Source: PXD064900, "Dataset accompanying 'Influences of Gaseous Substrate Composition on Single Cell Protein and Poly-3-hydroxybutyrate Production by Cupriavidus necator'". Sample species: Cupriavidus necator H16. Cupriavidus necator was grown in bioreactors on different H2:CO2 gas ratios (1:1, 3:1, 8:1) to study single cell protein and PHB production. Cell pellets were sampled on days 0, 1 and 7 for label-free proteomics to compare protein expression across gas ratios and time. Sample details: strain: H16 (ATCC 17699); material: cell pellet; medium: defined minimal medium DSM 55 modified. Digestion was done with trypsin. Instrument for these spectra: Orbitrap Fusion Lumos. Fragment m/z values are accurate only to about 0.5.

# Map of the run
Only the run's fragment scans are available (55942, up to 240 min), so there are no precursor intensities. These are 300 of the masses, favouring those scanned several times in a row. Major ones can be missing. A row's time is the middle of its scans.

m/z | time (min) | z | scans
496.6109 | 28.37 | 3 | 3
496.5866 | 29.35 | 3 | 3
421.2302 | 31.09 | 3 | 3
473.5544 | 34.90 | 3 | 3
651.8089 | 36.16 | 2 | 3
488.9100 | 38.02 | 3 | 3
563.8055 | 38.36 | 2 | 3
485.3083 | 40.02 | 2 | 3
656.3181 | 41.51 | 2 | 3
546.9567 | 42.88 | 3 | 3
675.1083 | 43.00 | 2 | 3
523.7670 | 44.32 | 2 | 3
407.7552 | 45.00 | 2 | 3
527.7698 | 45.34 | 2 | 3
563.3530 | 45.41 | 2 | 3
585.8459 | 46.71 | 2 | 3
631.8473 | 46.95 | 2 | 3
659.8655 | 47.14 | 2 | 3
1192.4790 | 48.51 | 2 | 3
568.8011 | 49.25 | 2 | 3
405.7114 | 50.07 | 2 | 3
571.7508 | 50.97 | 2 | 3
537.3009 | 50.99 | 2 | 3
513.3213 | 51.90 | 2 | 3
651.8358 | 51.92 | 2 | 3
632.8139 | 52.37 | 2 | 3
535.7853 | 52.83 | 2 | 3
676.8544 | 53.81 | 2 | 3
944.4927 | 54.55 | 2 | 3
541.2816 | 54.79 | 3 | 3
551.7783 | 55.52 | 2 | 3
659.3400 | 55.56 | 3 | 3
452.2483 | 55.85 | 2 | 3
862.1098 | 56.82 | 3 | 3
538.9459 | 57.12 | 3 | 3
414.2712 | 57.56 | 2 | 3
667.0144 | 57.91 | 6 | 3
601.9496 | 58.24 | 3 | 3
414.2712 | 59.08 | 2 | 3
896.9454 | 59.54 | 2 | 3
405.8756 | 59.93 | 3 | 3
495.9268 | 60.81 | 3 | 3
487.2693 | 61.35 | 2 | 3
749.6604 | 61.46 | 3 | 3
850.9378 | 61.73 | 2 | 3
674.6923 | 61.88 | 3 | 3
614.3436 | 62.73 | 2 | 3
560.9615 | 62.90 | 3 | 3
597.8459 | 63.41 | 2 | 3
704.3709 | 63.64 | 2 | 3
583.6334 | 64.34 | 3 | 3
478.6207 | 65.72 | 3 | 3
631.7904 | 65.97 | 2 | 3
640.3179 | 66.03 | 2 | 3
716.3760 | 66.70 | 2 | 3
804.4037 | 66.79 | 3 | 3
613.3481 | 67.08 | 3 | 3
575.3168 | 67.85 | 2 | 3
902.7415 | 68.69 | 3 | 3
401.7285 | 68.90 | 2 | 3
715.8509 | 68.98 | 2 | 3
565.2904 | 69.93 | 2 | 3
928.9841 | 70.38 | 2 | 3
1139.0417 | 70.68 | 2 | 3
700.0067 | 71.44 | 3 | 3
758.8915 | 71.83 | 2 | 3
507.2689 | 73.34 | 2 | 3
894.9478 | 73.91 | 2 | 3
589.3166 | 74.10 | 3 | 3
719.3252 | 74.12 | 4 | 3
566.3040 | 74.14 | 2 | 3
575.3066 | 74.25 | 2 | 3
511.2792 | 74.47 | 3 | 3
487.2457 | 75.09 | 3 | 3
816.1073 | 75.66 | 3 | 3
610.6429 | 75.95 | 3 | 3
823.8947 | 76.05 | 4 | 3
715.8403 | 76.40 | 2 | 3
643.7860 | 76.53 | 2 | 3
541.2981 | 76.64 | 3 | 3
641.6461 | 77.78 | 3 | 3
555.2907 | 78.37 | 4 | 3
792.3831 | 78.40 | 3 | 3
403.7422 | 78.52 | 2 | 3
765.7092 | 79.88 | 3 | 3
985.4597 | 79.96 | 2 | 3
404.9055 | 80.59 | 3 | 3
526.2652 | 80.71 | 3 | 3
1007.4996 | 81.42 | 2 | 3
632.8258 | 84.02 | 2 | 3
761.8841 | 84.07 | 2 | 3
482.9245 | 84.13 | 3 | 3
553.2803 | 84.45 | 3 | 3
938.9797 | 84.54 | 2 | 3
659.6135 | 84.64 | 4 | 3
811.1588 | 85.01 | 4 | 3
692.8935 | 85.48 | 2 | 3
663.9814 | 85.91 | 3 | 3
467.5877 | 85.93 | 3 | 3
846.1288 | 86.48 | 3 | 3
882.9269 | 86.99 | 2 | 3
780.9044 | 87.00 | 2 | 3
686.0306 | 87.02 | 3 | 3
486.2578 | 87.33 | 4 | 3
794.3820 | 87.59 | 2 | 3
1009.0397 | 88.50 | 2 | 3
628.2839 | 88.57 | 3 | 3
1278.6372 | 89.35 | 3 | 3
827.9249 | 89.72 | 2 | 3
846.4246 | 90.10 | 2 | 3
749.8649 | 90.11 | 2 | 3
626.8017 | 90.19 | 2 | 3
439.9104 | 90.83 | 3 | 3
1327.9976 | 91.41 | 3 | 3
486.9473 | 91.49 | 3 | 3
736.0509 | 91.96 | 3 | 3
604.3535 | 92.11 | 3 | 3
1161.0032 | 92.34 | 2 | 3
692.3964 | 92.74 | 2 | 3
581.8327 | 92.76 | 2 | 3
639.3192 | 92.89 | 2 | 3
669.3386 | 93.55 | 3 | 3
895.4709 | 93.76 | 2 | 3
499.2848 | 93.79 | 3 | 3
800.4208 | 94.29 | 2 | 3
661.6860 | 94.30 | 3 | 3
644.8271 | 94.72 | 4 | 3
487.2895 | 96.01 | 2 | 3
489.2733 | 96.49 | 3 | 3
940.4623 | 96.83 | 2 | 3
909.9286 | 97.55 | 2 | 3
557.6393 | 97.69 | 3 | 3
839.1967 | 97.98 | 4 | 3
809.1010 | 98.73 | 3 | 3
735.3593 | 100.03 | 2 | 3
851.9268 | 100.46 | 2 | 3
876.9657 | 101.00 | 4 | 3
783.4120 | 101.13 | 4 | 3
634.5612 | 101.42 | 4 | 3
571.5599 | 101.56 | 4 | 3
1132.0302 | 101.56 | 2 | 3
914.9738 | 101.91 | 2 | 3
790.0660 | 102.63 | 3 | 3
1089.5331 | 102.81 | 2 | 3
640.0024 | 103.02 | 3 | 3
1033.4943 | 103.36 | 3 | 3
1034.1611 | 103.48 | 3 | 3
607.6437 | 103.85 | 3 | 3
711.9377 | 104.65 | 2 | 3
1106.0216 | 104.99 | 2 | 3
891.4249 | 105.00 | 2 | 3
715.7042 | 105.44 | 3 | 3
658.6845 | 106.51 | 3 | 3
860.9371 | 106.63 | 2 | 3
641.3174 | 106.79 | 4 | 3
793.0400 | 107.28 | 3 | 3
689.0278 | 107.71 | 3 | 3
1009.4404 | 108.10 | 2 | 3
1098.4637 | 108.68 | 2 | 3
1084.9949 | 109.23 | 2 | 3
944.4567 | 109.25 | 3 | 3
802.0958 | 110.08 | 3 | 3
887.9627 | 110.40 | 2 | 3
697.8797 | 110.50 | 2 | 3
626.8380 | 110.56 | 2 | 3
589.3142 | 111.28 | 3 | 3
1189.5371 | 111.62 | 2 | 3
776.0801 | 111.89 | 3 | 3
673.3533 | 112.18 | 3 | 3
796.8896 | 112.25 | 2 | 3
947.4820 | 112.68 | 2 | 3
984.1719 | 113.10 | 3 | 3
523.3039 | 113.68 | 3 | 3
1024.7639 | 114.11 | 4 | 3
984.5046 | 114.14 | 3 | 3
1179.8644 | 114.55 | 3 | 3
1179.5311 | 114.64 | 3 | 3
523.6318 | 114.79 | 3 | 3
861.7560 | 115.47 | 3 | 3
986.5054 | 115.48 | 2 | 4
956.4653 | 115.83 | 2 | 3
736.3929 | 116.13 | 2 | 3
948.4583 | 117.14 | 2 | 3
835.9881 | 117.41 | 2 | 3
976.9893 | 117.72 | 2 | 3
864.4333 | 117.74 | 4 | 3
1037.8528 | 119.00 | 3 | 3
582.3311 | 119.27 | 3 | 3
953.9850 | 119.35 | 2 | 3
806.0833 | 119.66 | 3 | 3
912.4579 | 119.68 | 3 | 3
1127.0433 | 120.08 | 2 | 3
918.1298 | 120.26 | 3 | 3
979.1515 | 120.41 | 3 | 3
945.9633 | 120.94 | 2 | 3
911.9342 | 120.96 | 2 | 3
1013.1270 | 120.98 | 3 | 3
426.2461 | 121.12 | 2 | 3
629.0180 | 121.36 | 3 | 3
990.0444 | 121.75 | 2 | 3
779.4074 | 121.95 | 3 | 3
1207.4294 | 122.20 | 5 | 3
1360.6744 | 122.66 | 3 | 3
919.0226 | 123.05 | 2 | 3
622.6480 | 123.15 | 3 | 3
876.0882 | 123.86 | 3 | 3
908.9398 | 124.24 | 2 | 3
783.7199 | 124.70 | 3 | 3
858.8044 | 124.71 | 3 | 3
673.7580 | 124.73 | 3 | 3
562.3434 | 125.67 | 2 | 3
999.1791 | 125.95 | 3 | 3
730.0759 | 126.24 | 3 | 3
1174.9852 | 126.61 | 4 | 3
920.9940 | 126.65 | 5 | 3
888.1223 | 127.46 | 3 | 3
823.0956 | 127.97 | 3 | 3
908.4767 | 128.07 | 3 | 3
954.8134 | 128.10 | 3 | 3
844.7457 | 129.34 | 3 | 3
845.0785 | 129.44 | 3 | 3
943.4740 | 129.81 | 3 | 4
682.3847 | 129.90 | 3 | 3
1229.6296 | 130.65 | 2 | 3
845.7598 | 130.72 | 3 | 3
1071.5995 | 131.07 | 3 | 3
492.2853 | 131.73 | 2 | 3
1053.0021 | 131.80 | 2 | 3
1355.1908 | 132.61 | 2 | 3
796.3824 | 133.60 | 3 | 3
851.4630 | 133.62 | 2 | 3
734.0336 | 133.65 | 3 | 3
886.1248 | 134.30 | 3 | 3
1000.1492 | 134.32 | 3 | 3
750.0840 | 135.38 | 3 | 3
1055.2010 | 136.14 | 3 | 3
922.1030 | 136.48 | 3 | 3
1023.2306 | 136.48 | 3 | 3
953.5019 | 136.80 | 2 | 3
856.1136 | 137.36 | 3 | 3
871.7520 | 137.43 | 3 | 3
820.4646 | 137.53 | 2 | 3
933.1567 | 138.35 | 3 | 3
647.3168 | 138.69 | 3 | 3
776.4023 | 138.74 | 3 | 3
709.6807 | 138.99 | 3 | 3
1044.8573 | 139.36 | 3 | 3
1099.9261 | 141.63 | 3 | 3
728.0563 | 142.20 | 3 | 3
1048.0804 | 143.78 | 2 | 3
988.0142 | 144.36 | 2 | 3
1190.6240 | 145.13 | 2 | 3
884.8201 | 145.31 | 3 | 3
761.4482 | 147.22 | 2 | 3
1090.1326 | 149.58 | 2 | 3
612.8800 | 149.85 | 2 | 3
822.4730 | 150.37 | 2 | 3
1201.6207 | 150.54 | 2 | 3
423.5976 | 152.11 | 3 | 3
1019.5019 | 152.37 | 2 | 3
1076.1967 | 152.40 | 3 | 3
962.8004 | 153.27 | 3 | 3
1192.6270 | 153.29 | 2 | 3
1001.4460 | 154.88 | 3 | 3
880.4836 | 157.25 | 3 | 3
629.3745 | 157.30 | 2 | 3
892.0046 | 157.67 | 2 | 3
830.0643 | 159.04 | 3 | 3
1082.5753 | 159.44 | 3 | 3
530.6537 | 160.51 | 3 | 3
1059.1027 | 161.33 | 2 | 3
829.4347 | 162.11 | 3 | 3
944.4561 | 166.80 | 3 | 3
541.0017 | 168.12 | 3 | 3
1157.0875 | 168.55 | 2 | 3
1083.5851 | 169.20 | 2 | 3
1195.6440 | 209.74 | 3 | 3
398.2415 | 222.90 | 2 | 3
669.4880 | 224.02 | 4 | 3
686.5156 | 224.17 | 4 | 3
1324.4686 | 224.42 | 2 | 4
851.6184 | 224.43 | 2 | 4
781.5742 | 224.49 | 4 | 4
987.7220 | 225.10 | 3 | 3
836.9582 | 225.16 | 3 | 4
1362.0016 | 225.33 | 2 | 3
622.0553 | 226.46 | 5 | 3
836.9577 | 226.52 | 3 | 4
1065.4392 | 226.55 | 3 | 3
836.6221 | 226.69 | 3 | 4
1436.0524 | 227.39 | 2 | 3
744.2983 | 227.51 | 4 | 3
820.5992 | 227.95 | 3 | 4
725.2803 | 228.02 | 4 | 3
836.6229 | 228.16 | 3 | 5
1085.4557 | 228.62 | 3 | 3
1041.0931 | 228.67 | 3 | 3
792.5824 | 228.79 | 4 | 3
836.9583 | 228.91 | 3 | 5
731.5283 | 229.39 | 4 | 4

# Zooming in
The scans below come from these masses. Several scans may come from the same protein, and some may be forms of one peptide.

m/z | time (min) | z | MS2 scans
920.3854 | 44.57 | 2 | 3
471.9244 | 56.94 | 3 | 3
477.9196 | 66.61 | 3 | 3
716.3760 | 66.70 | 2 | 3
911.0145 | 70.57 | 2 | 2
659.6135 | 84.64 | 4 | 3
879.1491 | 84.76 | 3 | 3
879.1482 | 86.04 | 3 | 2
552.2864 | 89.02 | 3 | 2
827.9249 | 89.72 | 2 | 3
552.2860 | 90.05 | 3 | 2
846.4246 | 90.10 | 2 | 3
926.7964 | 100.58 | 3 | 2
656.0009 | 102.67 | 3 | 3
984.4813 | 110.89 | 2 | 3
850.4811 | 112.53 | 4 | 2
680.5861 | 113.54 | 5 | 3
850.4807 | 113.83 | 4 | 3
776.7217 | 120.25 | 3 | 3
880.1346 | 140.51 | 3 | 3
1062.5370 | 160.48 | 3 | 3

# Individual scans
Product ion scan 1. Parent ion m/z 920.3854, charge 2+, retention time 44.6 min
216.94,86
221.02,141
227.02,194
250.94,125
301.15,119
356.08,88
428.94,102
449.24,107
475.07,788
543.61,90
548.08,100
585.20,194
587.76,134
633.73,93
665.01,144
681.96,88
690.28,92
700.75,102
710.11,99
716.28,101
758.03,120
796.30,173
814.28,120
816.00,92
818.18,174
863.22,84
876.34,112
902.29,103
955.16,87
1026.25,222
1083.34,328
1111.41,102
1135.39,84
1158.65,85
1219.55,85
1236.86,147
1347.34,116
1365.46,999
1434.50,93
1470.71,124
What each peak is: 475.07 -> y_4 | 814.28 -> y_8 | 818.18 -> b_9 | 955.16 -> b_10 +H | 1026.25 -> b_11 +A | 1083.34 -> b_12 +G | 1365.46 -> b_15 +PGQ | 585.20 -> y_5-H2O | 1434.50 -> a_16 | 796.30 -> b_17^2+ or y_8-H2O
Sequences that fit: {"SDTDAGEAAHAGPGQPEET": "90%"}

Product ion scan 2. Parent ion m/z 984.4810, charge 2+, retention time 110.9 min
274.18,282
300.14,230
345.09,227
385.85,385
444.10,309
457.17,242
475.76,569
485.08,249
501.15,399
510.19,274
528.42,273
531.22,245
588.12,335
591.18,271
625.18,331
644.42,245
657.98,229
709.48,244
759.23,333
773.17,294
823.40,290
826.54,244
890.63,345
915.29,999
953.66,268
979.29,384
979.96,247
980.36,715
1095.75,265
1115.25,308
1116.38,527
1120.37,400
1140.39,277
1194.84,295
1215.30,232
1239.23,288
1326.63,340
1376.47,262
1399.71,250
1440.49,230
What each peak is: 274.18 -> y_2 +VR | 345.09 -> y_3 +A | 588.12 -> y_5 +QD | 979.29 -> y_8 +PM(+15.99)M(+15.99) | 1326.63 -> y_11 +FTV | 1440.49 -> y_12 +N | 300.14 -> b_3 +SVL | 528.42 -> b_5 +ID | 890.63 -> b_8 +NFT | 510.19 -> b_5-H2O | 625.18 -> b_6-NH3
Sequences that fit: {"SVLIDNFTVPM(+15.99)M(+15.99)QDAVR": "99%"}

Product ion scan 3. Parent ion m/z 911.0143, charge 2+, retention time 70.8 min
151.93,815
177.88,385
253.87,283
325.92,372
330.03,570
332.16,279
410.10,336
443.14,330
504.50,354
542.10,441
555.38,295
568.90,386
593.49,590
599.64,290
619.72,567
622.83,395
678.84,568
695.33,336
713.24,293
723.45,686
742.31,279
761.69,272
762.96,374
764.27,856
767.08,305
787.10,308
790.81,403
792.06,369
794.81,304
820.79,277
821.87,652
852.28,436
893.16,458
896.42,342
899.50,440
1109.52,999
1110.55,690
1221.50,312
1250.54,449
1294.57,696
What each peak is: 332.16 -> y_3 +NAK | 542.10 -> y_5 +PI | 899.50 -> y_9 | 1109.52 -> y_11 +PI | 555.38 -> y_11^2+ | 619.72 -> y_12^2+ +Q | 1294.57 -> y_13 +G | 695.33 -> b_7-NH3 or y_14-H2O^2+ | 1110.55 -> y_11 isotope
Sequences that fit: {"VVNTLGQPIDGKGPINAK": "90%"}

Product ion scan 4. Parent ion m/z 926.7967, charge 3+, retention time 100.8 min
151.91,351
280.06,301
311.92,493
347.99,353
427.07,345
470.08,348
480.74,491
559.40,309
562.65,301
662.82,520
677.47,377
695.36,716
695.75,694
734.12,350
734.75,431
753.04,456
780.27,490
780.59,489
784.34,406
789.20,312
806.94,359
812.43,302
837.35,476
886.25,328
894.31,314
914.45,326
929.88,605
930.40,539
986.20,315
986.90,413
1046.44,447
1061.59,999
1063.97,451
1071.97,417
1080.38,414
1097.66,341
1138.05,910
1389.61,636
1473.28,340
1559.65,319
What each peak is: 1046.44 -> y_10 | 559.40 -> y_11^2+ +A | 1559.65 -> y_16 | 780.27 -> y_16^2+ | 837.35 -> y_17^2+ +I | 894.31 -> y_18^2+ +D | 929.88 -> y_19^2+ +A | 986.90 -> y_20^2+ +I | 1138.05 -> y_23^2+ +DST | 789.20 -> b_8-H2O | 695.36 -> b_14^2+ or y_14^2+ | 1080.38 -> y_22^2+ or b_22^2+ | 1389.61 -> y_14 or b_14
Sequences that fit: {"SGETEDSTIADIAVGTNAGQIKTGSLSR": "90%"}

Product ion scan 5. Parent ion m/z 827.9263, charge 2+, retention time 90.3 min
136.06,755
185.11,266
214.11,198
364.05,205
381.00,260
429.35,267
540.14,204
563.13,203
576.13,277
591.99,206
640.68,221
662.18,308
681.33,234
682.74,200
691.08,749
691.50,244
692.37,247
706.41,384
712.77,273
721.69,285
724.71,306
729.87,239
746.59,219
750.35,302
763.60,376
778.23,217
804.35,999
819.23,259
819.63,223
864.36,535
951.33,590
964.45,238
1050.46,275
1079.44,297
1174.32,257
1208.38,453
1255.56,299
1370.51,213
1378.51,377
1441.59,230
What each peak is: 864.36 -> y_8 | 1255.56 -> y_11 +YVE | 1370.51 -> y_12 +D | 1441.59 -> y_13 +A | 721.69 -> y_13^2+ | 778.23 -> y_14^2+ +N | 214.11 -> b_2 +VN | 563.13 -> b_5 +ADY | 662.18 -> b_6 +V | 819.63 -> precursor-NH3^2+ | 136.06 -> imm Y
Sequences that fit: {"VNADYVEKFTNGAVK": "99%"}

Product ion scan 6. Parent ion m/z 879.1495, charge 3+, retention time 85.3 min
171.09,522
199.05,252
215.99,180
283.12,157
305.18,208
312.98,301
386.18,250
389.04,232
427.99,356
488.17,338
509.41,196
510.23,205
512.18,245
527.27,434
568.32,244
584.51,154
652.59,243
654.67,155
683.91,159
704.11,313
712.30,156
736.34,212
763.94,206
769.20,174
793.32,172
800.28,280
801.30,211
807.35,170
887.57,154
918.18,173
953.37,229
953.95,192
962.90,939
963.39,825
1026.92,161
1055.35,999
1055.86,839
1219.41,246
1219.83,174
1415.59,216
What each peak is: 389.04 -> y_3 +IEK | 488.17 -> y_4 +V | 704.11 -> y_6 +TD | 800.28 -> y_15^2+ | 962.90 -> y_18^2+ +PID | 1026.92 -> y_19^2+ +Q | 1055.35 -> y_20^2+ +G | 1219.41 -> y_23^2+ +NTL | 199.05 -> b_2 +VV | 312.98 -> b_3 +N | 527.27 -> b_5 +TL | 712.30 -> b_7 +GQ | 953.37 -> y_18-H2O^2+ | 510.23 -> b_5-NH3 | 736.34 -> b_15-H2O^2+ | 793.32 -> b_16-H2O^2+ | 171.09 -> a_2 | 386.18 -> a_4
Sequences that fit: {"VVNTLGQPIDGKGPINAKETDVIEK": "90%"}

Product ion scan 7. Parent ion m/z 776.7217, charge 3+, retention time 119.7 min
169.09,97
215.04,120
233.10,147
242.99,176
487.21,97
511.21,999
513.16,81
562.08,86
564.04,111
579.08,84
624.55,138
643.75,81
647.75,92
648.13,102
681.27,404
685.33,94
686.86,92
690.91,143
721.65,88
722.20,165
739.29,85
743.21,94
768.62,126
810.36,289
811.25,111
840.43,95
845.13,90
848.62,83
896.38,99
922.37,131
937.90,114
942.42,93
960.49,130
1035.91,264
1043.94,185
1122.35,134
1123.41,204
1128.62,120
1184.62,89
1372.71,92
What each peak is: 840.43 -> y_7 | 1122.35 -> y_10 +PGK | 562.08 -> y_10^2+ | 1372.71 -> y_12 +SY | 686.86 -> y_12^2+ | 722.20 -> y_13^2+ +A | 1043.94 -> y_19^2+ | 739.29 -> y_20^3+ +E | 242.99 -> b_2 +IE | 487.21 -> b_4 +ED | 681.27 -> b_13^2+ | 215.04 -> a_2 | 513.16 -> b_10-H2O^2+ or y_9^2+
Sequences that fit: {"IEEDLGDIASYPGKGAFYNLR": "90%"}

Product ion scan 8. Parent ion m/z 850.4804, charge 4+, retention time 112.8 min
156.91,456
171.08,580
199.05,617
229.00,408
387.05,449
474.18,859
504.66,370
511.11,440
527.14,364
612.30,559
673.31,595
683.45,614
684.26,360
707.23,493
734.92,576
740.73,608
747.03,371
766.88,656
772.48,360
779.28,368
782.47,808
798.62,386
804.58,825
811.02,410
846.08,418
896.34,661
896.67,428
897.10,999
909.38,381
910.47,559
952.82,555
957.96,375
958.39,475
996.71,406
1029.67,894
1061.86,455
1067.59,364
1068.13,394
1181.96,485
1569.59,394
Against scan 6, the neutral mass is about 763.47 Da heavier. Recurring here: that scan's b_2 and b_5. Shifted by that mass, divided by the ion's charge: scan 6's y_15^2+ to 1181.96 (y_23^2+ here).
What each peak is: 612.30 -> y_6 | 683.45 -> y_7 +A | 782.47 -> y_8 +V | 910.47 -> y_9 +K | 1181.96 -> y_23^2+ | 896.67 -> y_26^3+ +PID | 958.39 -> y_28^3+ +GQ | 1029.67 -> y_30^3+ +TL | 1067.59 -> y_31^3+ +N | 199.05 -> b_2 +VV | 527.14 -> b_5 +NTL | 171.08 -> a_2 | 846.08 -> precursor-H2O^4+ | 684.26 -> y_7 isotope
Sequences that fit: {"VVNTLGQPIDGKGPINAKETDVIEKVAPGVIAR": "90%"}

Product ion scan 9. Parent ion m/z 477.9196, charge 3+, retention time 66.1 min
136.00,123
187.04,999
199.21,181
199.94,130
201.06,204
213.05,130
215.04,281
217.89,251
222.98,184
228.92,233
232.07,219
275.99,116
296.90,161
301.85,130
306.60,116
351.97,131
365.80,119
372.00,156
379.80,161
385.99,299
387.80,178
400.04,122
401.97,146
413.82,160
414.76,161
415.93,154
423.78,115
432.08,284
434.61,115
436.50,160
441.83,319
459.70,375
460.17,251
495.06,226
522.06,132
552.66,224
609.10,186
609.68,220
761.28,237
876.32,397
What each peak is: 232.07 -> y_2 +GR | 761.28 -> y_7 | 876.32 -> y_8 +D | 495.06 -> y_9^2+ +L | 552.66 -> y_10^2+ +D | 609.68 -> y_11^2+ +I | 215.04 -> b_2 +TL | 187.04 -> a_2
Sequences that fit: {"TLIDLDGTENKGR": "99%"}

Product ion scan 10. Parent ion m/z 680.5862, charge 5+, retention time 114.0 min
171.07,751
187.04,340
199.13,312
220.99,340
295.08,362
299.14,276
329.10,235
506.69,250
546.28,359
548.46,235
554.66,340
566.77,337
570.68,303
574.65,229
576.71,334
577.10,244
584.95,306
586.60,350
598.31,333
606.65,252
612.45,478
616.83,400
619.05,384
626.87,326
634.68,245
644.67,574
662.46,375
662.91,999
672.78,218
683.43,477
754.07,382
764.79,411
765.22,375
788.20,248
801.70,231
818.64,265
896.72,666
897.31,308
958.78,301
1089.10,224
The same neutral mass as scan 8, in a different charge state. Shared peaks include that scan's b_2, y_6, y_7 and y_26^3+.
What each peak is: 612.45 -> y_6 | 683.43 -> y_7 +A | 577.10 -> y_11^2+ | 1089.10 -> y_21^2+ | 788.20 -> y_23^3+ +GK | 896.72 -> y_26^3+ +PID | 199.13 -> b_2 +VV | 171.07 -> a_2
Sequences that fit: {"VVNTLGQPIDGKGPINAKETDVIEKVAPGVIAR": "90%"}

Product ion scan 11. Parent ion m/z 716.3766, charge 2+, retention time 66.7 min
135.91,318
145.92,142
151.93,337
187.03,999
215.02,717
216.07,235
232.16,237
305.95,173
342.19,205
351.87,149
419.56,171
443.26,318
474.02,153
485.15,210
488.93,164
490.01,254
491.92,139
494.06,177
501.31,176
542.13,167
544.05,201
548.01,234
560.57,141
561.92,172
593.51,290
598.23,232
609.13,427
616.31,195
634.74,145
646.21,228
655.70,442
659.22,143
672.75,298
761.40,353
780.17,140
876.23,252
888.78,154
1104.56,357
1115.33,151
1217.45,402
The same neutral mass as scan 9, at another charge. Shared peaks include that scan's b_2, y_2 and y_7.
What each peak is: 232.16 -> y_2 +GR | 761.40 -> y_7 | 1104.56 -> y_10 +DLD | 1217.45 -> y_11 +I | 609.13 -> y_11^2+ | 215.02 -> b_2 +TL | 443.26 -> b_4 +ID | 342.19 -> y_3-H2O | 187.03 -> a_2
Sequences that fit: {"TLIDLDGTENKGR": "99%"}

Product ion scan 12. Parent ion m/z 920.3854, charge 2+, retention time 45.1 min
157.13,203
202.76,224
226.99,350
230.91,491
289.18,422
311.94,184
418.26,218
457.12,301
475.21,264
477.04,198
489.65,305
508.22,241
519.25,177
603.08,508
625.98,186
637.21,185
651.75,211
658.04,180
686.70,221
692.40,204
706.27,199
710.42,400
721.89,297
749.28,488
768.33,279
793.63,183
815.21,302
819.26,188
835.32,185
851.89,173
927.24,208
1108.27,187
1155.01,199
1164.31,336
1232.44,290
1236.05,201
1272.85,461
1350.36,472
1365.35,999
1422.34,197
What each peak is: 475.21 -> y_4 | 603.08 -> y_5 +Q | 1164.31 -> y_12 | 1350.36 -> y_14 +GE | 819.26 -> y_17^2+ +TDA | 202.76 -> b_2 +SD | 1365.35 -> b_15 | 230.91 -> y_2-H2O | 658.04 -> b_7-H2O | 927.24 -> a_10
Sequences that fit: {"SDTDAGEAAHAGPGQPEET": "90%"}

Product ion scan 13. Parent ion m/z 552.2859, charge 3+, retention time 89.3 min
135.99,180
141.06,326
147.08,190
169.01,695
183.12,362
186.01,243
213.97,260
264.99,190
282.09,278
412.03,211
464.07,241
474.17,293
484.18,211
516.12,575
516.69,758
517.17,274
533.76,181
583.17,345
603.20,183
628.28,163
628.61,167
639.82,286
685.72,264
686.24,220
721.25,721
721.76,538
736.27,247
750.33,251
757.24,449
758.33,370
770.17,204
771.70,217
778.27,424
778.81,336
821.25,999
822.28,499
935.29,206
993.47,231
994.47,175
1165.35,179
The same neutral mass as scan 5, in a different charge state. Recurring here: scan 5's b_2, y_13^2+ and y_14^2+.
What each peak is: 147.08 -> y_1 +K | 736.27 -> y_7 | 993.47 -> y_9 +EK | 628.61 -> y_11^2+ +YV | 685.72 -> y_12^2+ +D | 721.25 -> y_13^2+ +A | 778.27 -> y_14^2+ +N | 213.97 -> b_2 +VN | 282.09 -> b_5^2+ +ADY | 533.76 -> b_9^2+ | 186.01 -> a_2 | 135.99 -> imm Y | 994.47 -> y_9 isotope
Sequences that fit: {"VNADYVEKFTNGAVK": "99%"}

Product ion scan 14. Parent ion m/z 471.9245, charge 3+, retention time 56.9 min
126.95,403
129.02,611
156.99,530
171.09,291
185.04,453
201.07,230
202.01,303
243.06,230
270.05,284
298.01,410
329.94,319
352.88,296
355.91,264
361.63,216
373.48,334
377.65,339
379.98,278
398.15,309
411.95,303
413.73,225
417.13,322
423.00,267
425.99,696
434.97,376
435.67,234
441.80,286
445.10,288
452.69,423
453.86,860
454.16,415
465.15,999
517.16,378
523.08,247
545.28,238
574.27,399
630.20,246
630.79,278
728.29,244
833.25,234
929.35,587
What each peak is: 352.88 -> y_6^2+ | 833.25 -> y_7 +E | 417.13 -> y_7^2+ | 517.16 -> y_9^2+ +AK | 574.27 -> y_10^2+ +N | 630.79 -> y_11^2+ +I | 355.91 -> b_7^2+ | 129.02 -> y_1-H2O | 126.95 -> a_2
Sequences that fit: {"GPINAKETDVIEK": "30%", "anything else": "70%"}

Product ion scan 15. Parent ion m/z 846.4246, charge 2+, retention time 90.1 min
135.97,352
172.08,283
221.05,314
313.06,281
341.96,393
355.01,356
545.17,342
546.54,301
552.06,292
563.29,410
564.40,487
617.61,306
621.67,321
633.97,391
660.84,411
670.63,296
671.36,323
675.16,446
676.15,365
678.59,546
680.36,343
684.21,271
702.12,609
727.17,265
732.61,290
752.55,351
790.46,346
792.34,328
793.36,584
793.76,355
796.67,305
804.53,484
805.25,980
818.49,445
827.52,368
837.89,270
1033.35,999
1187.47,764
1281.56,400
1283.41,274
What each peak is: 545.17 -> y_5 | 1033.35 -> y_9 | 341.96 -> b_4 | 172.08 -> a_2 | 135.97 -> imm Y
Sequences that fit: {"QAAAVM(+15.99)APYIDAAVER": "60%", "anything else": "40%"}

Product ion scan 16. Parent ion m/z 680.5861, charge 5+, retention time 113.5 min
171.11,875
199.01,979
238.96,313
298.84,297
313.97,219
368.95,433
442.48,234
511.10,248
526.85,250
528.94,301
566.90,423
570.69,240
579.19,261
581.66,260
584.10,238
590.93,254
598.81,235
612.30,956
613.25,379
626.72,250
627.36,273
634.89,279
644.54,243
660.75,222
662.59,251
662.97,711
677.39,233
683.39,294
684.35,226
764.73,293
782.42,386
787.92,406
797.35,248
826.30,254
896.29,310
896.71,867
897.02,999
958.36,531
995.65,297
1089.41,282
The same precursor as scan 10. Recurring here: that scan's b_2, y_6, y_7, y_21^2+ and y_26^3+.
What each peak is: 612.30 -> y_6 | 683.39 -> y_7 +A | 782.42 -> y_8 +V | 1089.41 -> y_21^2+ | 896.71 -> y_26^3+ | 958.36 -> y_28^3+ +GQ | 199.01 -> b_2 +VV | 584.10 -> b_6 | 171.11 -> a_2 | 613.25 -> y_6 isotope
Sequences that fit: {"VVNTLGQPIDGKGPINAKETDVIEKVAPGVIAR": "90%"}

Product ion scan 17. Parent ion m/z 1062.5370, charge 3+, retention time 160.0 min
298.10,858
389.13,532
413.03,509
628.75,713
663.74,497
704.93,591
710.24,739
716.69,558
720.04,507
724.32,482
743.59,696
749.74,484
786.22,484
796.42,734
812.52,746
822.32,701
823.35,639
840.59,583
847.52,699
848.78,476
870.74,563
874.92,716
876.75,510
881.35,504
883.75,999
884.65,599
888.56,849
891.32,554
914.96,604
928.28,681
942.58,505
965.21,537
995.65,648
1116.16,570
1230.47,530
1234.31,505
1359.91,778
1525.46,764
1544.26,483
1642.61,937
What each peak is: nothing assigned
Sequences that fit: unidentified

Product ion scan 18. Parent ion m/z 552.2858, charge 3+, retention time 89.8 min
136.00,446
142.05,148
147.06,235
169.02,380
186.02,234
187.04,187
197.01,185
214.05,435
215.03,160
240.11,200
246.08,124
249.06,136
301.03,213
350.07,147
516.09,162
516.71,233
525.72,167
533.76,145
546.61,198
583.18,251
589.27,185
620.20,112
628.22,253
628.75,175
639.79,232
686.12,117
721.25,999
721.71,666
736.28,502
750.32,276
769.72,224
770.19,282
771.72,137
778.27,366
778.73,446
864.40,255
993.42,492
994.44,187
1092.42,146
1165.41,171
Same precursor as scan 13. Recurring here: scan 13's b_9^2+, y_1, y_7, y_9, y_11^2+, y_12^2+, y_13^2+ and y_14^2+.
What each peak is: 147.06 -> y_1 +K | 246.08 -> y_2 +V | 589.27 -> y_6 | 736.28 -> y_7 +F | 864.40 -> y_8 +K | 993.42 -> y_9 +E | 1092.42 -> y_10 +V | 628.22 -> y_11^2+ +Y | 686.12 -> y_12^2+ +D | 721.25 -> y_13^2+ +A | 778.73 -> y_14^2+ +N | 214.05 -> b_2 +VN | 533.76 -> b_9^2+ | 197.01 -> b_2-NH3 | 186.02 -> a_2 | 136.00 -> imm Y | 994.44 -> y_9 isotope
Sequences that fit: {"VNADYVEKFTNGAVK": "99%"}

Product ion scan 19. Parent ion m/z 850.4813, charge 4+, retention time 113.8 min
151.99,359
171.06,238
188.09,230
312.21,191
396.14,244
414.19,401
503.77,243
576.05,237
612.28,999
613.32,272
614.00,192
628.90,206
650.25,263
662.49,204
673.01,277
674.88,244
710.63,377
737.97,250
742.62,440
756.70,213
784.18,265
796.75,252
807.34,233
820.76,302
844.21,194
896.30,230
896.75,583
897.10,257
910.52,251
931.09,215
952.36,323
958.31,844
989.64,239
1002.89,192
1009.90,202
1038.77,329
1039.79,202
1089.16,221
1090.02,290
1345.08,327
Same neutral mass as scan 10, in a different charge state and at about the same time. Shared peaks include scan 10's y_6, y_21^2+ and y_26^3+.
What each peak is: 612.28 -> y_6 | 910.52 -> y_9 +KVA | 1089.16 -> y_21^2+ | 896.75 -> y_26^3+ | 958.31 -> y_28^3+ +GQ | 414.19 -> b_4 | 396.14 -> b_4-H2O | 171.06 -> a_2 | 613.32 -> y_6 isotope
Sequences that fit: {"VVNTLGQPIDGKGPINAKETDVIEKVAPGVIAR": "90%"}

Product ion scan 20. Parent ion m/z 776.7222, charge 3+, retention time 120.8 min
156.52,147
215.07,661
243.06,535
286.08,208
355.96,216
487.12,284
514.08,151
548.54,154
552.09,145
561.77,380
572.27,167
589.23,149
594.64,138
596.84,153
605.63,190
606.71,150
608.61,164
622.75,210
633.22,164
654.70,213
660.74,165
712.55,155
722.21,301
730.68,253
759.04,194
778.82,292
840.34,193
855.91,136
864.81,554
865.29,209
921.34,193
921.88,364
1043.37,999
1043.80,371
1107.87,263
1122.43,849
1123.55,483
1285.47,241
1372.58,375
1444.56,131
Same precursor as scan 7. Recurring here: that scan's b_2, b_4, y_7, y_10, y_10^2+, y_12, y_13^2+ and y_19^2+.
What each peak is: 840.34 -> y_7 | 1122.43 -> y_10 +PGK | 561.77 -> y_10^2+ | 1372.58 -> y_12 +SY | 722.21 -> y_13^2+ +A | 778.82 -> y_14^2+ +I | 864.81 -> y_16^2+ +GD | 921.88 -> y_17^2+ +L | 1043.80 -> y_19^2+ +ED | 1107.87 -> y_20^2+ +E | 243.06 -> b_2 +IE | 487.12 -> b_4 +ED | 855.91 -> y_16-H2O^2+ | 594.64 -> b_11-H2O^2+ | 215.07 -> a_2 | 572.27 -> a_5 | 1285.47 -> b_12-H2O or y_11 | 1123.55 -> y_10 isotope
Sequences that fit: {"IEEDLGDIASYPGKGAFYNLR": "99%"}

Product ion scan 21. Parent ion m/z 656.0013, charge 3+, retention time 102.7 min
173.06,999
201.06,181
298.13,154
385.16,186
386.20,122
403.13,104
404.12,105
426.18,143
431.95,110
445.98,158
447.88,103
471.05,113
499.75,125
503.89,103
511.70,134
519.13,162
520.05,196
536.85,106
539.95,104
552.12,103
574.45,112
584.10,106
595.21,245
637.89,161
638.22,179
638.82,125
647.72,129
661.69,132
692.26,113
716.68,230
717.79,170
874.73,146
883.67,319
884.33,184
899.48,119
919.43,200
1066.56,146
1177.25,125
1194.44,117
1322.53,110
What each peak is: 404.12 -> y_3 +TKR | 919.43 -> y_8 | 1066.56 -> y_9 +F | 1194.44 -> y_10 +Q | 1322.53 -> y_11 +Q | 661.69 -> y_11^2+ | 883.67 -> y_15^2+ | 201.06 -> b_2 +SI | 403.13 -> b_4 +DS | 638.22 -> b_11^2+ | 298.13 -> b_3-H2O | 385.16 -> b_4-H2O | 173.06 -> a_2
Sequences that fit: {"SIDSIQQQFLDSAETKR": "90%"}

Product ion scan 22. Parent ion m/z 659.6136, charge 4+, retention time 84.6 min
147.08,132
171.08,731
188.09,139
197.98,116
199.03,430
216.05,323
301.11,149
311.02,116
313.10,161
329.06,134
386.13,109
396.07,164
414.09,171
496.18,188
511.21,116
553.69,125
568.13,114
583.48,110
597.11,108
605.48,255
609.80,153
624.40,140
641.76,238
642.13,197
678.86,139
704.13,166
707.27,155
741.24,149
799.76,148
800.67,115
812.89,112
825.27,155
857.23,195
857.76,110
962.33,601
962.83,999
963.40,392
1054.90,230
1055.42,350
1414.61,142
Same neutral mass as scan 6, in a different charge state. The peaks in common include that scan's b_2, b_3, y_6, y_18^2+ and y_20^2+.
What each peak is: 147.08 -> y_1 +K | 704.13 -> y_6 | 678.86 -> y_12^2+ | 707.27 -> y_13^2+ +G | 799.76 -> y_15^2+ +GK | 857.23 -> y_16^2+ +D | 609.80 -> y_17^3+ +I | 962.83 -> y_18^2+ +P | 642.13 -> y_18^3+ | 1055.42 -> y_20^2+ +GQ | 199.03 -> b_2 +VV | 313.10 -> b_3 +N | 414.09 -> b_4 +T | 396.07 -> b_4-H2O | 171.08 -> a_2 | 386.13 -> a_4
Sequences that fit: {"VVNTLGQPIDGKGPINAKETDVIEK": "99%"}

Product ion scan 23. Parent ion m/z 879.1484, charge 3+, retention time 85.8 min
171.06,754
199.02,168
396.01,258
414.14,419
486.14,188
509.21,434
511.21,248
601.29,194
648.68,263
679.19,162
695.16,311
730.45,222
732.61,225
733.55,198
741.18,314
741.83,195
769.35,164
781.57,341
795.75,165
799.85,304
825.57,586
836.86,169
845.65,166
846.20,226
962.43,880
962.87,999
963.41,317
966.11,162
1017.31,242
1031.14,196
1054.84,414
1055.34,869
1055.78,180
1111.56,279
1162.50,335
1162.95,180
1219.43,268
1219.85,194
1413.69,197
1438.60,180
Same neutral mass as scan 22, at another charge. Recurring here: that scan's b_2, b_4, y_12^2+, y_15^2+, y_18^2+ and y_20^2+.
What each peak is: 679.19 -> y_12^2+ | 1413.69 -> y_13 +G | 799.85 -> y_15^2+ +GK | 962.87 -> y_18^2+ +PID | 1055.34 -> y_20^2+ +GQ | 1111.56 -> y_21^2+ +L | 741.83 -> y_21^3+ | 1162.50 -> y_22^2+ +T | 1219.43 -> y_23^2+ +N | 846.20 -> y_24^3+ +V | 199.02 -> b_2 +VV | 414.14 -> b_4 +NT | 1017.31 -> b_20^2+ | 171.06 -> a_2
Sequences that fit: {"VVNTLGQPIDGKGPINAKETDVIEK": "90%"}

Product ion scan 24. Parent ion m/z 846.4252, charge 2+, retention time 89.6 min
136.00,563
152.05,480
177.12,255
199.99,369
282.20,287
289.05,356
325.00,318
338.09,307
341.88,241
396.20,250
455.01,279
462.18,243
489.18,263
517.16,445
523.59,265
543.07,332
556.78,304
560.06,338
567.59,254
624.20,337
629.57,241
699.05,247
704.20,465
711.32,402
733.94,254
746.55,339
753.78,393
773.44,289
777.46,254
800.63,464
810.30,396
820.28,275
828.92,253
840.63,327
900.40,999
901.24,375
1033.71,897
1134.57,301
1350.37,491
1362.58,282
What each peak is: 773.44 -> y_7 | 1033.71 -> y_9 +PY | 517.16 -> y_9^2+ | 1350.37 -> y_12 +VM(+15.99)A | 711.32 -> y_13^2+ +A | 199.99 -> b_2 +QA | 341.88 -> b_4 +AA | 325.00 -> b_4-NH3 | 136.00 -> imm Y
Sequences that fit: {"QAAAVM(+15.99)APYIDAAVER": "90%"}

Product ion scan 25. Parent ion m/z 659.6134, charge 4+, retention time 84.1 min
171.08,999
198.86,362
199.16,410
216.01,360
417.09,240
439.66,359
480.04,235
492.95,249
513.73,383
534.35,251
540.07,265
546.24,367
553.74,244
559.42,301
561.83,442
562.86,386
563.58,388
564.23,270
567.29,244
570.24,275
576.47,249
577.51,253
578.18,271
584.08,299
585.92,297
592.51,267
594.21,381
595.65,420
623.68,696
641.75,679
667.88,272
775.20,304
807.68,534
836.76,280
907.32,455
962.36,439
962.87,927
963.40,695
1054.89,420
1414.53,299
The same neutral mass as scan 23, at another charge, but 2 min earlier. The peaks in common include that scan's b_2, y_18^2+ and y_20^2+.
What each peak is: 417.09 -> y_7^2+ | 962.87 -> y_18^2+ | 1054.89 -> y_20^2+ +GQ | 775.20 -> y_22^3+ +TL | 199.16 -> b_2 +VV | 584.08 -> b_6 | 567.29 -> b_6-NH3 | 171.08 -> a_2
Sequences that fit: {"VVNTLGQPIDGKGPINAKETDVIEK": "90%"}

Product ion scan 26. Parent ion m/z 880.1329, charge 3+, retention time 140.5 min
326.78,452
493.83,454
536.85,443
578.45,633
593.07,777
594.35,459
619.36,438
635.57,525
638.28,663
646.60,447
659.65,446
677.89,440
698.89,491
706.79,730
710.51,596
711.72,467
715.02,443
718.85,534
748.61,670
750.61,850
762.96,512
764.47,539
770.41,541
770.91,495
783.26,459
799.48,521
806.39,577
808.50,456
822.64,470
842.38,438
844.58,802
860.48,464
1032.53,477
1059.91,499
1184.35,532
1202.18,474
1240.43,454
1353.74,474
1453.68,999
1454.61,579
What each peak is: nothing assigned
Sequences that fit: unidentified

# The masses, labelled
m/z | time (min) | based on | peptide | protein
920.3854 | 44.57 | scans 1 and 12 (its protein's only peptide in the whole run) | SDTDAGEAAHAGPGQPEET | pcnB (rests on one peptide)
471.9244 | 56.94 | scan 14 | GPINAKETDVIEK (only a guess) | atpA, if the peptide is right
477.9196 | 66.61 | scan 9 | TLIDLDGTENKGR | eno
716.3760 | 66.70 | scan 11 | TLIDLDGTENKGR | eno
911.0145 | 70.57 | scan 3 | VVNTLGQPIDGKGPINAK | atpA
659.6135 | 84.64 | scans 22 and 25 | VVNTLGQPIDGKGPINAKETDVIEK | atpA
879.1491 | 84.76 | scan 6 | VVNTLGQPIDGKGPINAKETDVIEK | atpA
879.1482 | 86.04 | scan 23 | VVNTLGQPIDGKGPINAKETDVIEK | atpA
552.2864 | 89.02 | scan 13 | VNADYVEKFTNGAVK | atpA
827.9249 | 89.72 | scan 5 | VNADYVEKFTNGAVK | atpA
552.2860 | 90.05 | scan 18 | VNADYVEKFTNGAVK | atpA
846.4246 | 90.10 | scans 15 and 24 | QAAAVM(+15.99)APYIDAAVER | gmhA2
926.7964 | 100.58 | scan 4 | SGETEDSTIADIAVGTNAGQIKTGSLSR | eno
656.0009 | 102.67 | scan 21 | SIDSIQQQFLDSAETKR | gmhA2
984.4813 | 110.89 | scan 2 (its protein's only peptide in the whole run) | SVLIDNFTVPM(+15.99)M(+15.99)QDAVR | nadC (rests on one peptide)
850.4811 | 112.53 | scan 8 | VVNTLGQPIDGKGPINAKETDVIEKVAPGVIAR | atpA
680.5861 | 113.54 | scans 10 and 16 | VVNTLGQPIDGKGPINAKETDVIEKVAPGVIAR | atpA
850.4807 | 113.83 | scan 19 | VVNTLGQPIDGKGPINAKETDVIEKVAPGVIAR | atpA
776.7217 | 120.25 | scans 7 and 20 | IEEDLGDIASYPGKGAFYNLR | eno
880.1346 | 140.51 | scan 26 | unlabelled | -
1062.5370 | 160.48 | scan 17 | unlabelled | -

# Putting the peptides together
- Scans 3, 5, 6, 8, 10, 13, 16, 18, 19, 22, 23 and 25: 4 peptides of ATP synthase subunit alpha (atpA, Q0K5M5). These scans cover residues 107-139 and 304-318 of its 513 residues. Scan 14 may belong here too.
- Scans 4, 7, 9, 11 and 20: 3 peptides of Enolase (eno, Q0KCE2). These scans cover residues 93-105, 369-396 and 409-429 of its 429 residues.
- Scans 21 and 24: 2 peptides of Phosphoheptose isomerase (gmhA2, Q0K5T5). These scans cover residues 2-34 of its 195 residues. Scan 15 may belong here too.